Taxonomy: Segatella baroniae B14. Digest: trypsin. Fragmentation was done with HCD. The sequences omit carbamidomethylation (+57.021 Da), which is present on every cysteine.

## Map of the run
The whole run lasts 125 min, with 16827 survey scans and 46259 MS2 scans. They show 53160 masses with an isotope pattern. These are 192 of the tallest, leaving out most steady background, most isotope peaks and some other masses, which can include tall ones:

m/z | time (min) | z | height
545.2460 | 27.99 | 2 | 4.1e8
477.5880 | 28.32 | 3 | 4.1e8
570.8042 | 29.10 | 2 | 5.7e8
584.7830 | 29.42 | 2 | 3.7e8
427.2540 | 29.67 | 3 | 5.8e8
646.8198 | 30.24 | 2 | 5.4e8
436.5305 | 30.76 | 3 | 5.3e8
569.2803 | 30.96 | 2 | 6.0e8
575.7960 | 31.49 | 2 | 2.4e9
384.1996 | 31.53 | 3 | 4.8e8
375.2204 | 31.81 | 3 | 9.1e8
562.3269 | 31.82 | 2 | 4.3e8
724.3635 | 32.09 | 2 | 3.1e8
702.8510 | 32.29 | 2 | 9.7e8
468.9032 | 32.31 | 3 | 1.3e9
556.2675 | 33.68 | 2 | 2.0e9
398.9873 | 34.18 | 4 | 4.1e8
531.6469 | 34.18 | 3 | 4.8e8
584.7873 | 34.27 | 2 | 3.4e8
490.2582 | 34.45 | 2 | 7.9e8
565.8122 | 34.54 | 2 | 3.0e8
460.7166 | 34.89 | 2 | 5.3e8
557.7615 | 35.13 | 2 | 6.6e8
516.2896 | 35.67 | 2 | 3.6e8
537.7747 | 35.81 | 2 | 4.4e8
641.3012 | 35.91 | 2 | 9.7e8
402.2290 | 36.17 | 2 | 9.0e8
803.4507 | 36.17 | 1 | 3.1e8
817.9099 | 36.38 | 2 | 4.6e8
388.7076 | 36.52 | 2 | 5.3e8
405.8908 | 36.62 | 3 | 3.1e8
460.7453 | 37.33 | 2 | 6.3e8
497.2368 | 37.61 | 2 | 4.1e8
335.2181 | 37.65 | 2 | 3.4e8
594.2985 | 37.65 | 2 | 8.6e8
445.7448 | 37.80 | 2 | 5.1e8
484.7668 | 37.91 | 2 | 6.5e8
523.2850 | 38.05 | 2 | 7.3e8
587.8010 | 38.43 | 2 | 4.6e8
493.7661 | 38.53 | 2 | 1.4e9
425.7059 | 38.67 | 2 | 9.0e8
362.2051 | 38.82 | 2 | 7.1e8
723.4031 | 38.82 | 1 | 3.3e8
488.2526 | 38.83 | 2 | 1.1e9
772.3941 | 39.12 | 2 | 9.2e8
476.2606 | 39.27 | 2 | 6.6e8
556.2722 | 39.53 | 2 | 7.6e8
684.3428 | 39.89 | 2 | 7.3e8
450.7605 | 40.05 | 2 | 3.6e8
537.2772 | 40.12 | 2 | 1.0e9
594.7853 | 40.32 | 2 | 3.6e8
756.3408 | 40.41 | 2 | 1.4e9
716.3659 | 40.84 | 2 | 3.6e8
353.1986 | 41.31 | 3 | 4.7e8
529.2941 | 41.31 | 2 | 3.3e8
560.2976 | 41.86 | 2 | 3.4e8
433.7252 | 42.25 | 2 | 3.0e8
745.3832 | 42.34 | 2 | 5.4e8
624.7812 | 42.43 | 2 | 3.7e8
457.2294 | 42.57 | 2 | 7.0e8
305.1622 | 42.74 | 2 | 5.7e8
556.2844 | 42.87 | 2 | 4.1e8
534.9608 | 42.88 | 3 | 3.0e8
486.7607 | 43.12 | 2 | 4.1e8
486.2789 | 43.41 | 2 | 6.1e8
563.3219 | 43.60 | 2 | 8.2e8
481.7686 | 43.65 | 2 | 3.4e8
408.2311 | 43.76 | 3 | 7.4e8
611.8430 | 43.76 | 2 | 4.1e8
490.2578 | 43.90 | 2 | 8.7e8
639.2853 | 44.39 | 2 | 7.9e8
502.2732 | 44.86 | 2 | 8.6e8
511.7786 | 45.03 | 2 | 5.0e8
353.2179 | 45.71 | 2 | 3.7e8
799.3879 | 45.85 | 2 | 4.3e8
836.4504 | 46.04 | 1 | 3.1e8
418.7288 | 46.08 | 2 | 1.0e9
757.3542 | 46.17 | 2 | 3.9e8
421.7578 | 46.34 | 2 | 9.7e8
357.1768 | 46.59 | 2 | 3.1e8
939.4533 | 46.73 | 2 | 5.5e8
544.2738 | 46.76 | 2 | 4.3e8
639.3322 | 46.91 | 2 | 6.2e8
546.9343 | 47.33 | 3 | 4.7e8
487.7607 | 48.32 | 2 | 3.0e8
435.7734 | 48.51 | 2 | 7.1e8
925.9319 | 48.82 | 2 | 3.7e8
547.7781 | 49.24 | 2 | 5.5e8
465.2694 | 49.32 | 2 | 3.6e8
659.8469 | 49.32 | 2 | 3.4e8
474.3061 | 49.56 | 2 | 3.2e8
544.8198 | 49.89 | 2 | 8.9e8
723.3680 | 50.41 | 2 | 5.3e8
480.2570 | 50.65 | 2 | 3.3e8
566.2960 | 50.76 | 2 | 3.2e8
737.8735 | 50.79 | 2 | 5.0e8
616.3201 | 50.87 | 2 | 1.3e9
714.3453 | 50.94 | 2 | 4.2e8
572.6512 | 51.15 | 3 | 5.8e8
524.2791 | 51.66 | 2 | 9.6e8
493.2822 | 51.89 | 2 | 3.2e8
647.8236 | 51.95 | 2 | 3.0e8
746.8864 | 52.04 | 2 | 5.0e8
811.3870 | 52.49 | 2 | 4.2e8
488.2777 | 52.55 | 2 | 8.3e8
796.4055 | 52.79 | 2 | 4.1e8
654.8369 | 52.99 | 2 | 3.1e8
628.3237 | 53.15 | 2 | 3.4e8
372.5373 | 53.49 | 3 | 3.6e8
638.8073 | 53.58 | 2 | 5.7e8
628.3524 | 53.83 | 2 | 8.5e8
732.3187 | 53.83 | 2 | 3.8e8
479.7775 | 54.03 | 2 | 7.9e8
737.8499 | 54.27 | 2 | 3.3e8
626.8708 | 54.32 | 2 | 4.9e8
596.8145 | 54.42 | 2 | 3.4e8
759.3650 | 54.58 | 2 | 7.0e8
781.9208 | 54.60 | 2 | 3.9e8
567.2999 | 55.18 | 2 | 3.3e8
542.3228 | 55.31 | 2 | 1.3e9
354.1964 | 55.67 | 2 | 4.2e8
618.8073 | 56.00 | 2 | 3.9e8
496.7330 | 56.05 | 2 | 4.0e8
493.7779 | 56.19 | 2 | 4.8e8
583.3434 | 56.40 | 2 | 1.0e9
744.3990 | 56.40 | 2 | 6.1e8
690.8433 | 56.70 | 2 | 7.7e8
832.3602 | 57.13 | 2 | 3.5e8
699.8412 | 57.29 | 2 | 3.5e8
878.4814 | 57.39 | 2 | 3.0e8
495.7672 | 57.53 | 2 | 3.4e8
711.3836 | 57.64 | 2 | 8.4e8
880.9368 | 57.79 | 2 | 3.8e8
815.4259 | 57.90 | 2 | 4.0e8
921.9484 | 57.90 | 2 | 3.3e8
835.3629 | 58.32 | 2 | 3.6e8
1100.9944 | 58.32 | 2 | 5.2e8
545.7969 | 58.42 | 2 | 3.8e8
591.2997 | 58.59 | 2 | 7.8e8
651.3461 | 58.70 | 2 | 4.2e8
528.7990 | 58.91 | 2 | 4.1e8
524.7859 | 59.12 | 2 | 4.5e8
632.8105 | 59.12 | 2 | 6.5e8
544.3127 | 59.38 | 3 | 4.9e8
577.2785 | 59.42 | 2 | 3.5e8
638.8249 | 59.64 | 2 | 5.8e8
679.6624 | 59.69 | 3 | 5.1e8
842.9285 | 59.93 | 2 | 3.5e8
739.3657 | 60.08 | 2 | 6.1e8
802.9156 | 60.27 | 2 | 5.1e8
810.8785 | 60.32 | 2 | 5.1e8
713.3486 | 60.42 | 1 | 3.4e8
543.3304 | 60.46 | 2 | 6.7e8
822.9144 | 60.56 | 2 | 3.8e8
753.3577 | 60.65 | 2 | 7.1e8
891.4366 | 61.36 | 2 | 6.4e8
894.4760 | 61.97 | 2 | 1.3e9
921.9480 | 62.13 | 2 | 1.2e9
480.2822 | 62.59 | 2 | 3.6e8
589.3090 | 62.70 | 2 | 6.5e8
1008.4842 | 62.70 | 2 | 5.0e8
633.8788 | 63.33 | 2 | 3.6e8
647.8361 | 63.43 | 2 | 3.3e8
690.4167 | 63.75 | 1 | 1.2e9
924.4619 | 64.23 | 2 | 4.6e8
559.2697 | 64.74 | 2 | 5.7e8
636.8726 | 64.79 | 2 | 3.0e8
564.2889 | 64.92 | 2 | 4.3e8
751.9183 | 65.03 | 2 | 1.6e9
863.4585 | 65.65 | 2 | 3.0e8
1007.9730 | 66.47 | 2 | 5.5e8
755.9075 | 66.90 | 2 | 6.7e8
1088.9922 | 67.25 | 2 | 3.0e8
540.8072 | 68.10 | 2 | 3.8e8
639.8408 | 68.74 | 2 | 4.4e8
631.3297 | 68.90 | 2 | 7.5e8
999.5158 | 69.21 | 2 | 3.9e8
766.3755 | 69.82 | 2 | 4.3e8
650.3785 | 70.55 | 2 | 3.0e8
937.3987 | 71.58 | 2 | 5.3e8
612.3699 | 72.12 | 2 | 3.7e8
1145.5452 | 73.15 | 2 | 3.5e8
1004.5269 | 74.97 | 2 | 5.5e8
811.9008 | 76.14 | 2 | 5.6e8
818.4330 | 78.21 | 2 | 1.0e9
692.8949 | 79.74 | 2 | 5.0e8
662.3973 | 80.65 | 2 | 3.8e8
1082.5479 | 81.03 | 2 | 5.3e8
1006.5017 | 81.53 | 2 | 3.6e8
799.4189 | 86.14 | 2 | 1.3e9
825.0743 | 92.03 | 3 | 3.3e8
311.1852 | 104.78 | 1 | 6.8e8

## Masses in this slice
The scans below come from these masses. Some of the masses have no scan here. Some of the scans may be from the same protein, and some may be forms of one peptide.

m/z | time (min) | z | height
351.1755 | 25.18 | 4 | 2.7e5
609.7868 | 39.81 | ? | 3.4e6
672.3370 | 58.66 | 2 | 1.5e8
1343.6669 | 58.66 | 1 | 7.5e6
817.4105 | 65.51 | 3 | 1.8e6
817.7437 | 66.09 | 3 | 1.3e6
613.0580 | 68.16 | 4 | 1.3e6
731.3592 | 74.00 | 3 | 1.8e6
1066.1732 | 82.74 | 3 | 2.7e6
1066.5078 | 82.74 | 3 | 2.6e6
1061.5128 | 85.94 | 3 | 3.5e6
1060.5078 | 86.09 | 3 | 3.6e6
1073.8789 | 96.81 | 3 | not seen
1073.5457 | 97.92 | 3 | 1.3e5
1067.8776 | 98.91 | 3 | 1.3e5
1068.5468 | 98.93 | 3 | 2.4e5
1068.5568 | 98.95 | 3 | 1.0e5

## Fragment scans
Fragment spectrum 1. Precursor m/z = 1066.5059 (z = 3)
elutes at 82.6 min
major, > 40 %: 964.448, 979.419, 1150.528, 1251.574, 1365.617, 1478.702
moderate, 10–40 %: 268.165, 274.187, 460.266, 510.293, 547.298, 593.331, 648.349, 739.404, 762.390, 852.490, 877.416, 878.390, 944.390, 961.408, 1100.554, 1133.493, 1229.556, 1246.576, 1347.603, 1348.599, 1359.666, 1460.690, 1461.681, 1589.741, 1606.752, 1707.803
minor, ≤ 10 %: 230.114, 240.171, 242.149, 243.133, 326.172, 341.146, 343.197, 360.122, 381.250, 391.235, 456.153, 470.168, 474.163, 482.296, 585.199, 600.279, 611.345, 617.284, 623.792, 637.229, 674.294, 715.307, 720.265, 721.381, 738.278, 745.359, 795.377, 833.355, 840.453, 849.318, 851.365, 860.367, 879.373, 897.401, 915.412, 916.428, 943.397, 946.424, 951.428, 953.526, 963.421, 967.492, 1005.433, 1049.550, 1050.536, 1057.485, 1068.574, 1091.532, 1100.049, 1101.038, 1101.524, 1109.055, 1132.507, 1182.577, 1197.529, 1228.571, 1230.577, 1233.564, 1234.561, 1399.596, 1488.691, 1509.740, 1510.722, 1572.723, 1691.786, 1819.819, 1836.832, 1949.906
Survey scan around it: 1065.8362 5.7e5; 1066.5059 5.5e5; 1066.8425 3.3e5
Suggested sequence: LQGGPM[Oxidation]DYTPGILETQLNTWSDNTSWVR as its M+2 isotope - 0.95
Source protein: Alpha-glucosidase (susB, D8DXY7, Segatella baroniae)
Peak annotations:
274.187: y2
460.266: y3
547.298: y4
648.349: y5
762.390: y6
877.416: y7
964.448: y8
1150.528: y9
1251.574: y10
1365.617: y11
1478.702: y12
1606.752: y13
1707.803: y14
1109.055: y19++
242.149: b2
600.279: b6
715.307: b7
979.419: b9
1133.493: b11
1246.576: b12
1359.666: b13
1488.691: b14
1589.741: b15
745.359: y6-NH3
1132.507: y9-H2O
1233.564: y10-H2O
617.284: y10-H2O++
1347.603: y11-H2O
1348.599: y11-NH3
1460.690: y12-H2O
1461.681: y12-NH3
795.377: y13-NH3++
1819.819: y15-NH3
1100.049: y19-H2O++
860.367: b8-H2O
961.408: b9-H2O
1182.577: b12-CH4SO
1228.571: b12-H2O
1229.556: b12-NH3
1572.723: b15-NH3
951.428: a9
230.114: internal TQ
243.133: internal LE
268.165: internal PGI
343.197: internal TQL
360.122: internal PM[Oxidation]D
381.250: internal PGIL
510.293: internal PGILE
1100.554: y19-H2O++ isotope
1234.561: y10-H2O isotope

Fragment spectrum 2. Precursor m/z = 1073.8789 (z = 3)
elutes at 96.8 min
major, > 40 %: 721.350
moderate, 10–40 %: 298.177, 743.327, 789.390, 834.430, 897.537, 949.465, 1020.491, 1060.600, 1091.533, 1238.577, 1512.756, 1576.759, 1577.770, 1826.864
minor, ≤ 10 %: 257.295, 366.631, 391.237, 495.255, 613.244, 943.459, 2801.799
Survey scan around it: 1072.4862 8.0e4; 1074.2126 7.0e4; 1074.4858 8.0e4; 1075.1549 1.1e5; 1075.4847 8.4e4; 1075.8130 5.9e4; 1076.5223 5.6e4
Suggested sequence: TTLVGQLALYVTMYSPLQM[Oxidation]AADLPENYAK as its M+2 isotope - 0.90
Source protein: Alpha-glucosidase (susB, D8DXY7, Segatella baroniae)
Peak annotations:
495.255: y4
721.350: y6
834.430: y7
949.465: y8
1020.491: y9
1091.533: y10
1238.577: y11
1576.759: y14
1826.864: y16
897.537: b9
1060.600: b10
1512.756: y14-CH4SO
298.177: b3-H2O
1577.770: y14 isotope

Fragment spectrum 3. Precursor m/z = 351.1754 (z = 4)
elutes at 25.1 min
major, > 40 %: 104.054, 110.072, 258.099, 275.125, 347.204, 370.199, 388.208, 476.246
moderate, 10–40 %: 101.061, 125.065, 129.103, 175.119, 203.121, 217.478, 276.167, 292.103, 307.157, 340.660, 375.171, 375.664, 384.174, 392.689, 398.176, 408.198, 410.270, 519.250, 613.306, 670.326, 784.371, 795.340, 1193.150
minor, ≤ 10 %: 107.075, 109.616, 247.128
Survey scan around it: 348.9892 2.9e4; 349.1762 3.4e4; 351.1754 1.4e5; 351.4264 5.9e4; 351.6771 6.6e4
Suggested sequence: HHIMVNGHEATR - 0.99
Source protein: Alpha-glucosidase (susB, D8DXY7, Segatella baroniae)
Peak annotations:
175.119: y1
276.167: y2
347.204: y3
476.246: y4
613.306: y5
307.157: y5++
670.326: y6
784.371: y7
392.689: y7++
275.125: b2
388.208: b3
519.250: b4
384.174: y7-NH3++
370.199: b3-H2O
247.128: a2
408.198: internal VNGH
104.054: imm(M)
110.072: imm(H)

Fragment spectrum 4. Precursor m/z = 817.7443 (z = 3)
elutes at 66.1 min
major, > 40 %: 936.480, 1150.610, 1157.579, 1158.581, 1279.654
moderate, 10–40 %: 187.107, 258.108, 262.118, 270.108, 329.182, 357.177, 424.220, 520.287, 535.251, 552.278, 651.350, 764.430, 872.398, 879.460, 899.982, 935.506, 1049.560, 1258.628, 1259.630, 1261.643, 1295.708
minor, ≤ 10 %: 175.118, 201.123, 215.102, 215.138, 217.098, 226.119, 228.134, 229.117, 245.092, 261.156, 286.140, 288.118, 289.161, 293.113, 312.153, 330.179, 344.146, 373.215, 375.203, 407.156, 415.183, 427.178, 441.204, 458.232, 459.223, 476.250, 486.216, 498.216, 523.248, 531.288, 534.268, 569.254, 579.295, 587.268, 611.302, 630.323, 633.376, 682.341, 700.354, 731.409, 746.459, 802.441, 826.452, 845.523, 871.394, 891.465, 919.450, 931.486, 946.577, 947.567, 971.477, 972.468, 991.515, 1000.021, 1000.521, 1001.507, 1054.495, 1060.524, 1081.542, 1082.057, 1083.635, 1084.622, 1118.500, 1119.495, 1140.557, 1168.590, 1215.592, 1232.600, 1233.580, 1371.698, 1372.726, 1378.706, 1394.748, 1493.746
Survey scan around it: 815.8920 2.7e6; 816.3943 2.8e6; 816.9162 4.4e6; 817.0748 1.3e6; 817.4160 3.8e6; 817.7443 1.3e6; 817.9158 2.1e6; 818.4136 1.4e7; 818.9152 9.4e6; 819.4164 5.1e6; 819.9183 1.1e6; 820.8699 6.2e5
Suggested sequence: GTEYEAFGGNKPDHTVILPFTR as its M+2 isotope - 0.90
Source protein: Alpha-glucosidase (susB, D8DXY7, Segatella baroniae)
Peak annotations:
175.118: y1
520.287: y4
633.376: y5
746.459: y6
845.523: y7
946.577: y8
1083.635: y9
1295.708: y11
826.452: y15++
899.982: y16++
935.506: y17++
1000.021: y18++
1081.542: y19++
288.118: b3
891.465: y16-NH3++
991.515: y18-NH3++
270.108: b3-H2O
569.254: b11-NH3++
1000.521: y18++ isotope

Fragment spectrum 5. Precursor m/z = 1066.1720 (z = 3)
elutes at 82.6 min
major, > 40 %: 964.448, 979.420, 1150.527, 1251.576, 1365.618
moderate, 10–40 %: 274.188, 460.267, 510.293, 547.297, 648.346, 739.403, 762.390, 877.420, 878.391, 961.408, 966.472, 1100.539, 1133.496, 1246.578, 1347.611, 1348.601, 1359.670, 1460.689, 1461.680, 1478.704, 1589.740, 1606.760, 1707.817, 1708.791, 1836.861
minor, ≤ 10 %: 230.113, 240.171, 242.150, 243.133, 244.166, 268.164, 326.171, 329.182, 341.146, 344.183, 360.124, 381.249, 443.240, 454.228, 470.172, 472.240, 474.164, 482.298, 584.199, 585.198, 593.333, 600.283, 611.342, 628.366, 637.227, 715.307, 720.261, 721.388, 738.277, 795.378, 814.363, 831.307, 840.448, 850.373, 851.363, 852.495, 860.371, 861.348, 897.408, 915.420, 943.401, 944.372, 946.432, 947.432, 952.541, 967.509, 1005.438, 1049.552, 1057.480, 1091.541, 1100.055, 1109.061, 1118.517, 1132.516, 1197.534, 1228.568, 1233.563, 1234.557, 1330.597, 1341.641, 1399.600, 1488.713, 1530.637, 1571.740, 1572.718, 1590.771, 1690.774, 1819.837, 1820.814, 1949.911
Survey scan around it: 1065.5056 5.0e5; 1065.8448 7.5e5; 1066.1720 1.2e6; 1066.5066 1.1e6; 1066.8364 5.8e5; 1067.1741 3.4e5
Suggested sequence: LQGGPM[Oxidation]DYTPGILETQLNTWSDNTSWVR as its M+1 isotope - 0.95
Source protein: Alpha-glucosidase (susB, D8DXY7, Segatella baroniae)
Peak annotations:
274.188: y2
460.267: y3
547.297: y4
648.346: y5
762.390: y6
877.420: y7
964.448: y8
1150.527: y9
1251.576: y10
1365.618: y11
1478.704: y12
1606.760: y13
1707.817: y14
1836.861: y15
1109.061: y19++
242.150: b2
600.283: b6
715.307: b7
979.420: b9
1133.496: b11
1246.578: b12
1359.670: b13
1488.713: b14
1589.740: b15
443.240: y3-NH3
946.432: y8-H2O
1132.516: y9-H2O
1233.563: y10-H2O
1234.557: y10-NH3
1347.611: y11-H2O
1348.601: y11-NH3
1460.689: y12-H2O
1461.680: y12-NH3
795.378: y13-NH3++
1690.774: y14-NH3
1819.837: y15-NH3
966.472: y16-H2O++
1100.055: y19-H2O++
1100.539: y19-NH3++
861.348: b8-NH3
915.420: b9-CH4SO
961.408: b9-H2O
1228.568: b12-H2O
1341.641: b13-H2O
1571.740: b15-H2O
1572.718: b15-NH3
230.113: internal TQ
243.133: internal LE
268.164: internal PGI
326.171: internal LET-H2O
329.182: internal LNT
344.183: internal LET
360.124: internal PM[Oxidation]D
381.249: internal PGIL
472.240: internal LETQ
510.293: internal PGILE
611.342: internal PGILET
947.432: y8-H2O isotope

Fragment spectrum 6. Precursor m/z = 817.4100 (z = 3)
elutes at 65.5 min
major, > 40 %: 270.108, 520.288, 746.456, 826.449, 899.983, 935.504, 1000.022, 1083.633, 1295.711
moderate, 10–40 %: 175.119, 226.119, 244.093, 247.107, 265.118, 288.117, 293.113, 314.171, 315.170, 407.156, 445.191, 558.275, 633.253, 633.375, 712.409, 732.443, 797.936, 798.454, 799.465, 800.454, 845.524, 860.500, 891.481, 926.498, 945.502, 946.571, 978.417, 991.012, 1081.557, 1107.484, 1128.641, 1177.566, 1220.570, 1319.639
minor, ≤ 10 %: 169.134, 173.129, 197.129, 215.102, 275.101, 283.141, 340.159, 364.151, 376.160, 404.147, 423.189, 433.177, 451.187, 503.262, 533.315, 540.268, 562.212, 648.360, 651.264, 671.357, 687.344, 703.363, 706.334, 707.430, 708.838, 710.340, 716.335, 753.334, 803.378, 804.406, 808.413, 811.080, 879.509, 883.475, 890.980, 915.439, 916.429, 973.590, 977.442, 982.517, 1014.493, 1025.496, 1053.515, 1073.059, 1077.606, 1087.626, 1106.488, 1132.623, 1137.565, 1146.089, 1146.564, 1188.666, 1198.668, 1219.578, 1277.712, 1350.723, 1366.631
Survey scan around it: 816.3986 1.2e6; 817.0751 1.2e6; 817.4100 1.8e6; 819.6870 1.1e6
Suggested sequence: GTEYEAFGGNKPDHTVILPFTR as its M+1 isotope - 0.99
Source protein: Alpha-glucosidase (susB, D8DXY7, Segatella baroniae)
Peak annotations:
175.119: y1
520.288: y4
633.375: y5
746.456: y6
845.524: y7
946.571: y8
1083.633: y9
1198.668: y10
1295.711: y11
648.360: y11++
712.409: y12++
797.936: y14++
826.449: y15++
899.983: y16++
935.504: y17++
1000.022: y18++
1081.557: y19++
1146.089: y20++
288.117: b3
451.187: b4
651.264: b6
503.262: y4-NH3
533.315: y9-H2O++
1277.712: y11-H2O
890.980: y16-H2O++
926.498: y17-H2O++
991.012: y18-H2O++
1137.565: y20-NH3++
270.108: b3-H2O
433.177: b4-H2O
562.212: b5-H2O
633.253: b6-H2O
423.189: a4
811.080: precursor-H2O+++
265.118: internal EY-CO
275.101: internal EY-H2O
293.113: internal EY
364.151: internal YEA
376.160: internal FGGN
891.481: y16-H2O++ isotope

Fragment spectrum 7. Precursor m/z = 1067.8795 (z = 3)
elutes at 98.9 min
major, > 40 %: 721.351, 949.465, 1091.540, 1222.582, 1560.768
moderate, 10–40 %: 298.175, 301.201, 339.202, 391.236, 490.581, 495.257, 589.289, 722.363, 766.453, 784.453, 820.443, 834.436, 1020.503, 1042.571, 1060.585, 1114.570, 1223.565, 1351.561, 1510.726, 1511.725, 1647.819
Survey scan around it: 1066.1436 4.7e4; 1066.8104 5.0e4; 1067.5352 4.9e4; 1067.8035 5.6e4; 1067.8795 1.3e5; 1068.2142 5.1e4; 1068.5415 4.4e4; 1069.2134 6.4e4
Suggested sequence: TTLVGQLALYVTMYSPLQMAADLPENYAK - 0.90
Source protein: Alpha-glucosidase (susB, D8DXY7, Segatella baroniae)
Peak annotations:
495.257: y4
721.351: y6
834.436: y7
949.465: y8
1020.503: y9
1091.540: y10
1222.582: y11
1560.768: y14
1647.819: y15
784.453: b8
298.175: b3-H2O
766.453: b8-H2O
339.202: internal PLQ

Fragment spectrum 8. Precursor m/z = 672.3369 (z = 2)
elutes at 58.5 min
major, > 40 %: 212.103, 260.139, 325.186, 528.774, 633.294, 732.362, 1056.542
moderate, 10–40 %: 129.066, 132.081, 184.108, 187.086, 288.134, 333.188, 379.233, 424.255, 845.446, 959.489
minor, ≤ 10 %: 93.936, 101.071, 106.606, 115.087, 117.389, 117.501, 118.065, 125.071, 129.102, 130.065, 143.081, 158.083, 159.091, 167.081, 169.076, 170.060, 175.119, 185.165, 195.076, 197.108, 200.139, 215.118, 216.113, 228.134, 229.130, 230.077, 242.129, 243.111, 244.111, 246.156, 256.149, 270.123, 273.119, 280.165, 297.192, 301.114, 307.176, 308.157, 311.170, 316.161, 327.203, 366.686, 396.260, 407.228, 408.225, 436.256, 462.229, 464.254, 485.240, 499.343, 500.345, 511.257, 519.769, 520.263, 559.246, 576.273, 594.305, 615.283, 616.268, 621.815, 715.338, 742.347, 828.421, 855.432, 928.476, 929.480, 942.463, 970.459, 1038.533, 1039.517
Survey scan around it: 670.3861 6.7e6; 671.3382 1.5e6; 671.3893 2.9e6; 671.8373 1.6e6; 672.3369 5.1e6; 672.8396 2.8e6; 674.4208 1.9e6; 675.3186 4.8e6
Suggested sequence: TWPNLVGNESAR - 0.99
Source protein: Alpha-glucosidase (susB, D8DXY7, Segatella baroniae)
Peak annotations:
175.119: y1
246.156: y2
333.188: y3
462.229: y4
576.273: y5
633.294: y6
732.362: y7
366.686: y7++
845.446: y8
959.489: y9
1056.542: y10
528.774: y10++
621.815: y11++
288.134: b2
229.130: y2-NH3
316.161: y3-NH3
559.246: y5-NH3
615.283: y6-H2O
616.268: y6-NH3
715.338: y7-NH3
828.421: y8-NH3
942.463: y9-NH3
1038.533: y10-H2O
1039.517: y10-NH3
519.769: y10-H2O++
520.263: y10-NH3++
270.123: b2-H2O
594.305: b5-H2O
260.139: a2
184.108: internal PN-CO
200.139: internal NL-CO
212.103: internal PN
228.134: internal NL
301.114: internal GNE
325.186: internal PNL
327.203: internal NLV
424.255: internal PNLV
159.091: imm(W)

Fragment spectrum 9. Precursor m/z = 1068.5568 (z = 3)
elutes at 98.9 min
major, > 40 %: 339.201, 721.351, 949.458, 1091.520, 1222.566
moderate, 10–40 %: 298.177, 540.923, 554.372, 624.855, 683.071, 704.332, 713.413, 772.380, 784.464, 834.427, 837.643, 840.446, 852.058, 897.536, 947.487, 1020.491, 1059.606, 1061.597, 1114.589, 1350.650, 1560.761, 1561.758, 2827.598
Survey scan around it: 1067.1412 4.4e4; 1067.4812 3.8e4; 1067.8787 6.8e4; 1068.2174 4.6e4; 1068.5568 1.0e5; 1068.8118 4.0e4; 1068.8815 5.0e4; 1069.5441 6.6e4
Suggested sequence: TTLVGQLALYVTMYSPLQMAADLPENYAK as its M+2 isotope - 0.90
Source protein: Alpha-glucosidase (susB, D8DXY7, Segatella baroniae)
Peak annotations:
721.351: y6
834.427: y7
949.458: y8
1020.491: y9
1091.520: y10
1222.566: y11
1560.761: y14
713.413: b7
897.536: b9
772.380: y14-NH3++
298.177: b3-H2O
339.201: internal PLQ
1561.758: y14 isotope

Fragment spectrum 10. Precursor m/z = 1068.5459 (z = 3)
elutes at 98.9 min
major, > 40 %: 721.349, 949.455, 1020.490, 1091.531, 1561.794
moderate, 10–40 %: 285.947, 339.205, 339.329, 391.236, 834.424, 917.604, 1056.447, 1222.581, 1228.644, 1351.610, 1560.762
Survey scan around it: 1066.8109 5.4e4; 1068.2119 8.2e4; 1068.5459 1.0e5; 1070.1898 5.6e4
Suggested sequence: TTLVGQLALYVTMYSPLQMAADLPENYAK as its M+2 isotope - 0.85
Source protein: Alpha-glucosidase (susB, D8DXY7, Segatella baroniae)
Peak annotations:
721.349: y6
834.424: y7
949.455: y8
1020.490: y9
1091.531: y10
1222.581: y11
1560.762: y14

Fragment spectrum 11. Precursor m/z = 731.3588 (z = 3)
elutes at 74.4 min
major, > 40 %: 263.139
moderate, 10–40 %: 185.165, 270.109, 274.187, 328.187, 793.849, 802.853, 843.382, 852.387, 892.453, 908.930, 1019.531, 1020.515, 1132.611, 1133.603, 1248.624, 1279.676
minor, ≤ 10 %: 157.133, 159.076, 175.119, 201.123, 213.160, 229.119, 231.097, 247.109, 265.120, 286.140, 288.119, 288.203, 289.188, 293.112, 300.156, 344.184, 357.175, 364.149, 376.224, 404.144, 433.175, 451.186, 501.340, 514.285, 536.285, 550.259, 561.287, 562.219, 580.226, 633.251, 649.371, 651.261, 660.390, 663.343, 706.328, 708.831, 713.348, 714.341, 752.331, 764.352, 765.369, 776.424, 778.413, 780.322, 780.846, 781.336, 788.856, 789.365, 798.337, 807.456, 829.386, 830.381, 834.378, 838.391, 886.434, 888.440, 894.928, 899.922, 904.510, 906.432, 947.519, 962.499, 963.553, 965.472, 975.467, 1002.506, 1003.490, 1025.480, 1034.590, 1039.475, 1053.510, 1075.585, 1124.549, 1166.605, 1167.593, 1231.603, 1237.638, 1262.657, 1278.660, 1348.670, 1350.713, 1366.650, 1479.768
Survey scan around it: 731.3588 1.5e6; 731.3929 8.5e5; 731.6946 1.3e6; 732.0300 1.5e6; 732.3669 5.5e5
Suggested sequence: GTEYEAFGGNKPDHTVILPF - 0.99
Source protein: Alpha-glucosidase (susB, D8DXY7, Segatella baroniae)
Peak annotations:
263.139: y2
376.224: y3
159.076: b2
288.119: b3
451.186: b4
580.226: b5
651.261: b6
798.337: b7
752.331: b14++
802.853: b15++
852.387: b16++
908.930: b17++
965.472: b18++
270.109: b3-H2O
433.175: b4-H2O
562.219: b5-H2O
633.251: b6-H2O
780.322: b7-H2O
793.849: b15-H2O++
843.382: b16-H2O++
899.922: b17-H2O++
364.149: internal YEA
550.259: internal PDHTV
663.343: internal PDHTVI

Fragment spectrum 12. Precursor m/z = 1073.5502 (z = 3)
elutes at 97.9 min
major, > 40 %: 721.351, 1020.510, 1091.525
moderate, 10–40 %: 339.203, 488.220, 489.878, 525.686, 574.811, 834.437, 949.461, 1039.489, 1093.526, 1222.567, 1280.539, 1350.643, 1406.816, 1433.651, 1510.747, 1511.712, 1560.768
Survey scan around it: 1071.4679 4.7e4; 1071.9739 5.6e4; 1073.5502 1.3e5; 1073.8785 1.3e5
Suggested sequence: TTLVGQLALYVTM[Oxidation]YSPLQMAADLPENYAK as its M+1 isotope - 0.90
Source protein: Alpha-glucosidase (susB, D8DXY7, Segatella baroniae)
Peak annotations:
721.351: y6
834.437: y7
949.461: y8
1020.510: y9
1091.525: y10
1222.567: y11
1350.643: y12
1560.768: y14
339.203: internal PLQ

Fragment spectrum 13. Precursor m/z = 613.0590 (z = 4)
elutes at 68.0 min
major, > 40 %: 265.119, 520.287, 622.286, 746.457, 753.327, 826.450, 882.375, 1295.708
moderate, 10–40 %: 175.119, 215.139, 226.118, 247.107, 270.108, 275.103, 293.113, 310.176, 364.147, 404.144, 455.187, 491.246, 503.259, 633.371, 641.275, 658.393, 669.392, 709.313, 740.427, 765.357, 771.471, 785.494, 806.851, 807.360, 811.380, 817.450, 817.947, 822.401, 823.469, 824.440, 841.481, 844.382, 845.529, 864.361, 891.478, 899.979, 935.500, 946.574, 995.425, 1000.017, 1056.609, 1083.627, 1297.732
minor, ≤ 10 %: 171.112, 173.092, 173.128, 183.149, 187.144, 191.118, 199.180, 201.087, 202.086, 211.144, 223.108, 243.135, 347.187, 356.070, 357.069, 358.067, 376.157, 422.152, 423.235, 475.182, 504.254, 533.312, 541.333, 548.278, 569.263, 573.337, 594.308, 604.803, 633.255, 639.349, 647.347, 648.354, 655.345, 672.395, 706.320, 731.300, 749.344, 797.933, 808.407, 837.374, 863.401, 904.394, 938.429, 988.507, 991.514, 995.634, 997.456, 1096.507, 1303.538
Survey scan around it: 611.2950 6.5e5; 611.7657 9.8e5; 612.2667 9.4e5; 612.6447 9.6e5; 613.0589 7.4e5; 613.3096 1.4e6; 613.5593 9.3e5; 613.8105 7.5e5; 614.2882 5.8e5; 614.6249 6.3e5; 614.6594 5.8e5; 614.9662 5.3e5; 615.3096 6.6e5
Suggested sequence: GTEYEAFGGNKPDHTVILPFTR - 0.99
Source protein: Alpha-glucosidase (susB, D8DXY7, Segatella baroniae)
Peak annotations:
175.119: y1
423.235: y3
520.287: y4
633.371: y5
746.457: y6
845.529: y7
946.574: y8
1083.627: y9
1295.708: y11
648.354: y11++
797.933: y14++
826.450: y15++
899.979: y16++
935.500: y17++
1000.017: y18++
503.259: y4-NH3
533.312: y9-H2O++
639.349: y11-H2O++
817.450: y15-H2O++
817.947: y15-NH3++
891.478: y16-NH3++
991.514: y18-NH3++
270.108: b3-H2O
633.255: b6-H2O
364.147: internal YEA
404.144: internal EYE-H2O
422.152: internal EYE

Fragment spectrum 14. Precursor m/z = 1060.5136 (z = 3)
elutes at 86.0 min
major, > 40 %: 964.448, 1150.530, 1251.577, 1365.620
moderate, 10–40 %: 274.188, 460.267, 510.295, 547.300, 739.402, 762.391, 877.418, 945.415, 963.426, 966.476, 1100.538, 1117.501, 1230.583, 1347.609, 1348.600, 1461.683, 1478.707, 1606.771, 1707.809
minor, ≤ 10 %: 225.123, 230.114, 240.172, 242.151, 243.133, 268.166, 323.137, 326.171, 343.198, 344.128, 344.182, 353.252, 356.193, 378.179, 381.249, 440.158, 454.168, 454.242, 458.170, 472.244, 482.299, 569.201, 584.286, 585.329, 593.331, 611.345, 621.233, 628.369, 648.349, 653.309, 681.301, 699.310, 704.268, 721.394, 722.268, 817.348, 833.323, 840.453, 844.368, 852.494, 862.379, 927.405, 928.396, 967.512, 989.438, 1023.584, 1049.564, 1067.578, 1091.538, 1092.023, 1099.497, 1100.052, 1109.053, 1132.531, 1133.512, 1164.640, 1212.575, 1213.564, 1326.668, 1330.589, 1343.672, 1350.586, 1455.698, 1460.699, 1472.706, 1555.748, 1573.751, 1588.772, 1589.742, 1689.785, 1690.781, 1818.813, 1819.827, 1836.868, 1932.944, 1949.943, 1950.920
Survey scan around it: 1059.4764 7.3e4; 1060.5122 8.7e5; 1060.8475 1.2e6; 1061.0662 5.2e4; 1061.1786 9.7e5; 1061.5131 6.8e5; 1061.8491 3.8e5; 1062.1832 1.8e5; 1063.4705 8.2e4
Suggested sequence: LQGGPMDYTPGILETQLNTWSDNTSWVR - 0.90
Source protein: Alpha-glucosidase (susB, D8DXY7, Segatella baroniae)
Peak annotations:
274.188: y2
460.267: y3
547.300: y4
648.349: y5
762.391: y6
877.418: y7
964.448: y8
1150.530: y9
1251.577: y10
1365.620: y11
1478.707: y12
1606.771: y13
1707.809: y14
1836.868: y15
1949.943: y16
1109.053: y19++
242.151: b2
356.193: b4
584.286: b6
699.310: b7
862.379: b8
963.426: b9
1117.501: b11
1230.583: b12
1343.672: b13
1472.706: b14
1573.751: b15
1133.512: y9-NH3
1347.609: y11-H2O
1348.600: y11-NH3
1460.699: y12-H2O
1461.683: y12-NH3
1589.742: y13-NH3
1690.781: y14-NH3
1819.827: y15-NH3
966.476: y16-H2O++
1100.052: y19-H2O++
1100.538: y19-NH3++
225.123: b2-NH3
681.301: b7-H2O
844.368: b8-H2O
945.415: b9-H2O
1099.497: b11-H2O
1212.575: b12-H2O
1213.564: b12-NH3
1455.698: b14-NH3
1555.748: b15-H2O
230.114: internal TQ
243.133: internal LE
268.166: internal PGI
326.171: internal LET-H2O
343.198: internal TQL
344.128: internal PMD
344.182: internal LET
381.249: internal PGIL
472.244: internal LETQ
510.295: internal PGILE
611.345: internal PGILET

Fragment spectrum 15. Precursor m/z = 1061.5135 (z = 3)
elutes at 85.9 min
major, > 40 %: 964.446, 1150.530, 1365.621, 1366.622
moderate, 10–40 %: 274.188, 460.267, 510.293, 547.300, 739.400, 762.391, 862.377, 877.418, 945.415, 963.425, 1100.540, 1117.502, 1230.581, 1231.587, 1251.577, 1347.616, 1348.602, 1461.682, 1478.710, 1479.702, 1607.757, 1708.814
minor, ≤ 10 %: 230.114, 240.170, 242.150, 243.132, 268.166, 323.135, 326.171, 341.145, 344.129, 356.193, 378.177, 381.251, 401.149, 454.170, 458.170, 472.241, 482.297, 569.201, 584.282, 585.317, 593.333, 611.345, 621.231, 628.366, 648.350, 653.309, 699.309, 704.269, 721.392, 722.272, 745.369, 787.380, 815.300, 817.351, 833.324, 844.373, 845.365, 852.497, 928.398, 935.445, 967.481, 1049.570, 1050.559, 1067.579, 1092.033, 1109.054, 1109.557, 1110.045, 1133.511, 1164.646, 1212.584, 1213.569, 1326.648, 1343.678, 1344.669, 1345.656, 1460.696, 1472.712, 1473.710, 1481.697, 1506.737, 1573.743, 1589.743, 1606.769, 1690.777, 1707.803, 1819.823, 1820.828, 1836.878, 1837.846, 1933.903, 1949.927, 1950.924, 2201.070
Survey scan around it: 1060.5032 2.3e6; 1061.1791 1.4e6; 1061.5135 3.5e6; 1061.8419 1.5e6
Suggested sequence: LQGGPMDYTPGILETQLNTWSDNTSWVR as its M+3 isotope - 0.95
Source protein: Alpha-glucosidase (susB, D8DXY7, Segatella baroniae)
Peak annotations:
274.188: y2
460.267: y3
547.300: y4
648.350: y5
762.391: y6
877.418: y7
964.446: y8
1150.530: y9
1251.577: y10
1365.621: y11
1478.710: y12
1606.769: y13
1707.803: y14
1949.927: y16
1109.054: y19++
242.150: b2
356.193: b4
584.282: b6
699.309: b7
862.377: b8
963.425: b9
1117.502: b11
1230.581: b12
1343.678: b13
1472.712: b14
1573.743: b15
745.369: y6-NH3
1133.511: y9-NH3
1347.616: y11-H2O
1348.602: y11-NH3
1460.696: y12-H2O
1461.682: y12-NH3
1589.743: y13-NH3
1690.777: y14-NH3
1819.823: y15-NH3
1100.540: y19-NH3++
844.373: b8-H2O
945.415: b9-H2O
1212.584: b12-H2O
1213.569: b12-NH3
1326.648: b13-NH3
230.114: internal TQ
243.132: internal LE
268.166: internal PGI
344.129: internal PMD
381.251: internal PGIL
401.149: internal GPMD
472.241: internal LETQ
510.293: internal PGILE
611.345: internal PGILET
1109.557: y19++ isotope
1231.587: b12 isotope
1366.622: y11 isotope
1473.710: b14 isotope
1479.702: y12 isotope
1708.814: y14 isotope
1820.828: y15-NH3 isotope
1950.924: y16 isotope

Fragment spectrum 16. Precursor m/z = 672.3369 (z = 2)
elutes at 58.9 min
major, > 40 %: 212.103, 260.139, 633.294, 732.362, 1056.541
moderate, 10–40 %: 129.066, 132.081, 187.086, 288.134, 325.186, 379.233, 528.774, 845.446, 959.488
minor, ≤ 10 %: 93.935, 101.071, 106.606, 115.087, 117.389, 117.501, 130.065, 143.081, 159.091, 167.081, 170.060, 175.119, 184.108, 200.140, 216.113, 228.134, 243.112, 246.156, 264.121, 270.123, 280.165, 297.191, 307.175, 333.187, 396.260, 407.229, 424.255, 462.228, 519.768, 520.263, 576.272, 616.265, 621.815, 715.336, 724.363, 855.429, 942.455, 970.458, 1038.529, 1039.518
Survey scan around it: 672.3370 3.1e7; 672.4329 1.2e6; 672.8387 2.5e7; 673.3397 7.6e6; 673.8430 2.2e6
Same precursor as scan 8 and at about the same time. Shared peaks include that scan's y5, y6, y7, y8, y9, y10, y10++ and y11++.
Suggested sequence: TWPNLVGNESAR - 0.99
Source protein: Alpha-glucosidase (susB, D8DXY7, Segatella baroniae)
Peak annotations:
175.119: y1
246.156: y2
333.187: y3
462.228: y4
576.272: y5
633.294: y6
732.362: y7
845.446: y8
959.488: y9
1056.541: y10
528.774: y10++
621.815: y11++
288.134: b2
616.265: y6-NH3
715.336: y7-NH3
942.455: y9-NH3
1038.529: y10-H2O
1039.518: y10-NH3
519.768: y10-H2O++
520.263: y10-NH3++
270.123: b2-H2O
260.139: a2
184.108: internal PN-CO
200.140: internal NL-CO
212.103: internal PN
228.134: internal NL
325.186: internal PNL
424.255: internal PNLV
159.091: imm(W)

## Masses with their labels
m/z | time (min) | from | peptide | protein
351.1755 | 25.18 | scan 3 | HHIMVNGHEATR | susB
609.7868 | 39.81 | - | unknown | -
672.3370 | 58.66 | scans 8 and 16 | TWPNLVGNESAR | susB
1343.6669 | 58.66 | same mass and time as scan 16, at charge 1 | TWPNLVGNESAR | susB
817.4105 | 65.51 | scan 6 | GTEYEAFGGNKPDHTVILPFTR as its M+1 isotope | susB
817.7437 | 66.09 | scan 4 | GTEYEAFGGNKPDHTVILPFTR as its M+2 isotope | susB
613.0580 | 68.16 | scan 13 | GTEYEAFGGNKPDHTVILPFTR | susB
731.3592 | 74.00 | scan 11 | GTEYEAFGGNKPDHTVILPF | susB
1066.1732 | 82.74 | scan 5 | LQGGPM[Oxidation]DYTPGILETQLNTWSDNTSWVR as its M+1 isotope | susB
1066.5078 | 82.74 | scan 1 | LQGGPM[Oxidation]DYTPGILETQLNTWSDNTSWVR as its M+2 isotope | susB
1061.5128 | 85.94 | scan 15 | LQGGPMDYTPGILETQLNTWSDNTSWVR as its M+3 isotope | susB
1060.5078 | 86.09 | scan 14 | LQGGPMDYTPGILETQLNTWSDNTSWVR | susB
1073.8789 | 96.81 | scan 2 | TTLVGQLALYVTMYSPLQM[Oxidation]AADLPENYAK as its M+2 isotope | susB
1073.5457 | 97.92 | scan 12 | TTLVGQLALYVTM[Oxidation]YSPLQMAADLPENYAK as its M+1 isotope | susB
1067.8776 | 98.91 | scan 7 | TTLVGQLALYVTMYSPLQMAADLPENYAK | susB
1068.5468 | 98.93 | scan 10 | TTLVGQLALYVTMYSPLQMAADLPENYAK as its M+2 isotope | susB
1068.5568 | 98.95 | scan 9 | TTLVGQLALYVTMYSPLQMAADLPENYAK as its M+2 isotope | susB

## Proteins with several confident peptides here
- Scans 1, 2, 3, 4, 5, 6, 7, 8, 9, 10, 11, 12, 13, 14, 15 and 16: 6 peptides of Alpha-glucosidase (susB, D8DXY7, Segatella baroniae). These scans cover residues 485-496 and 503-593 of its 710 residues.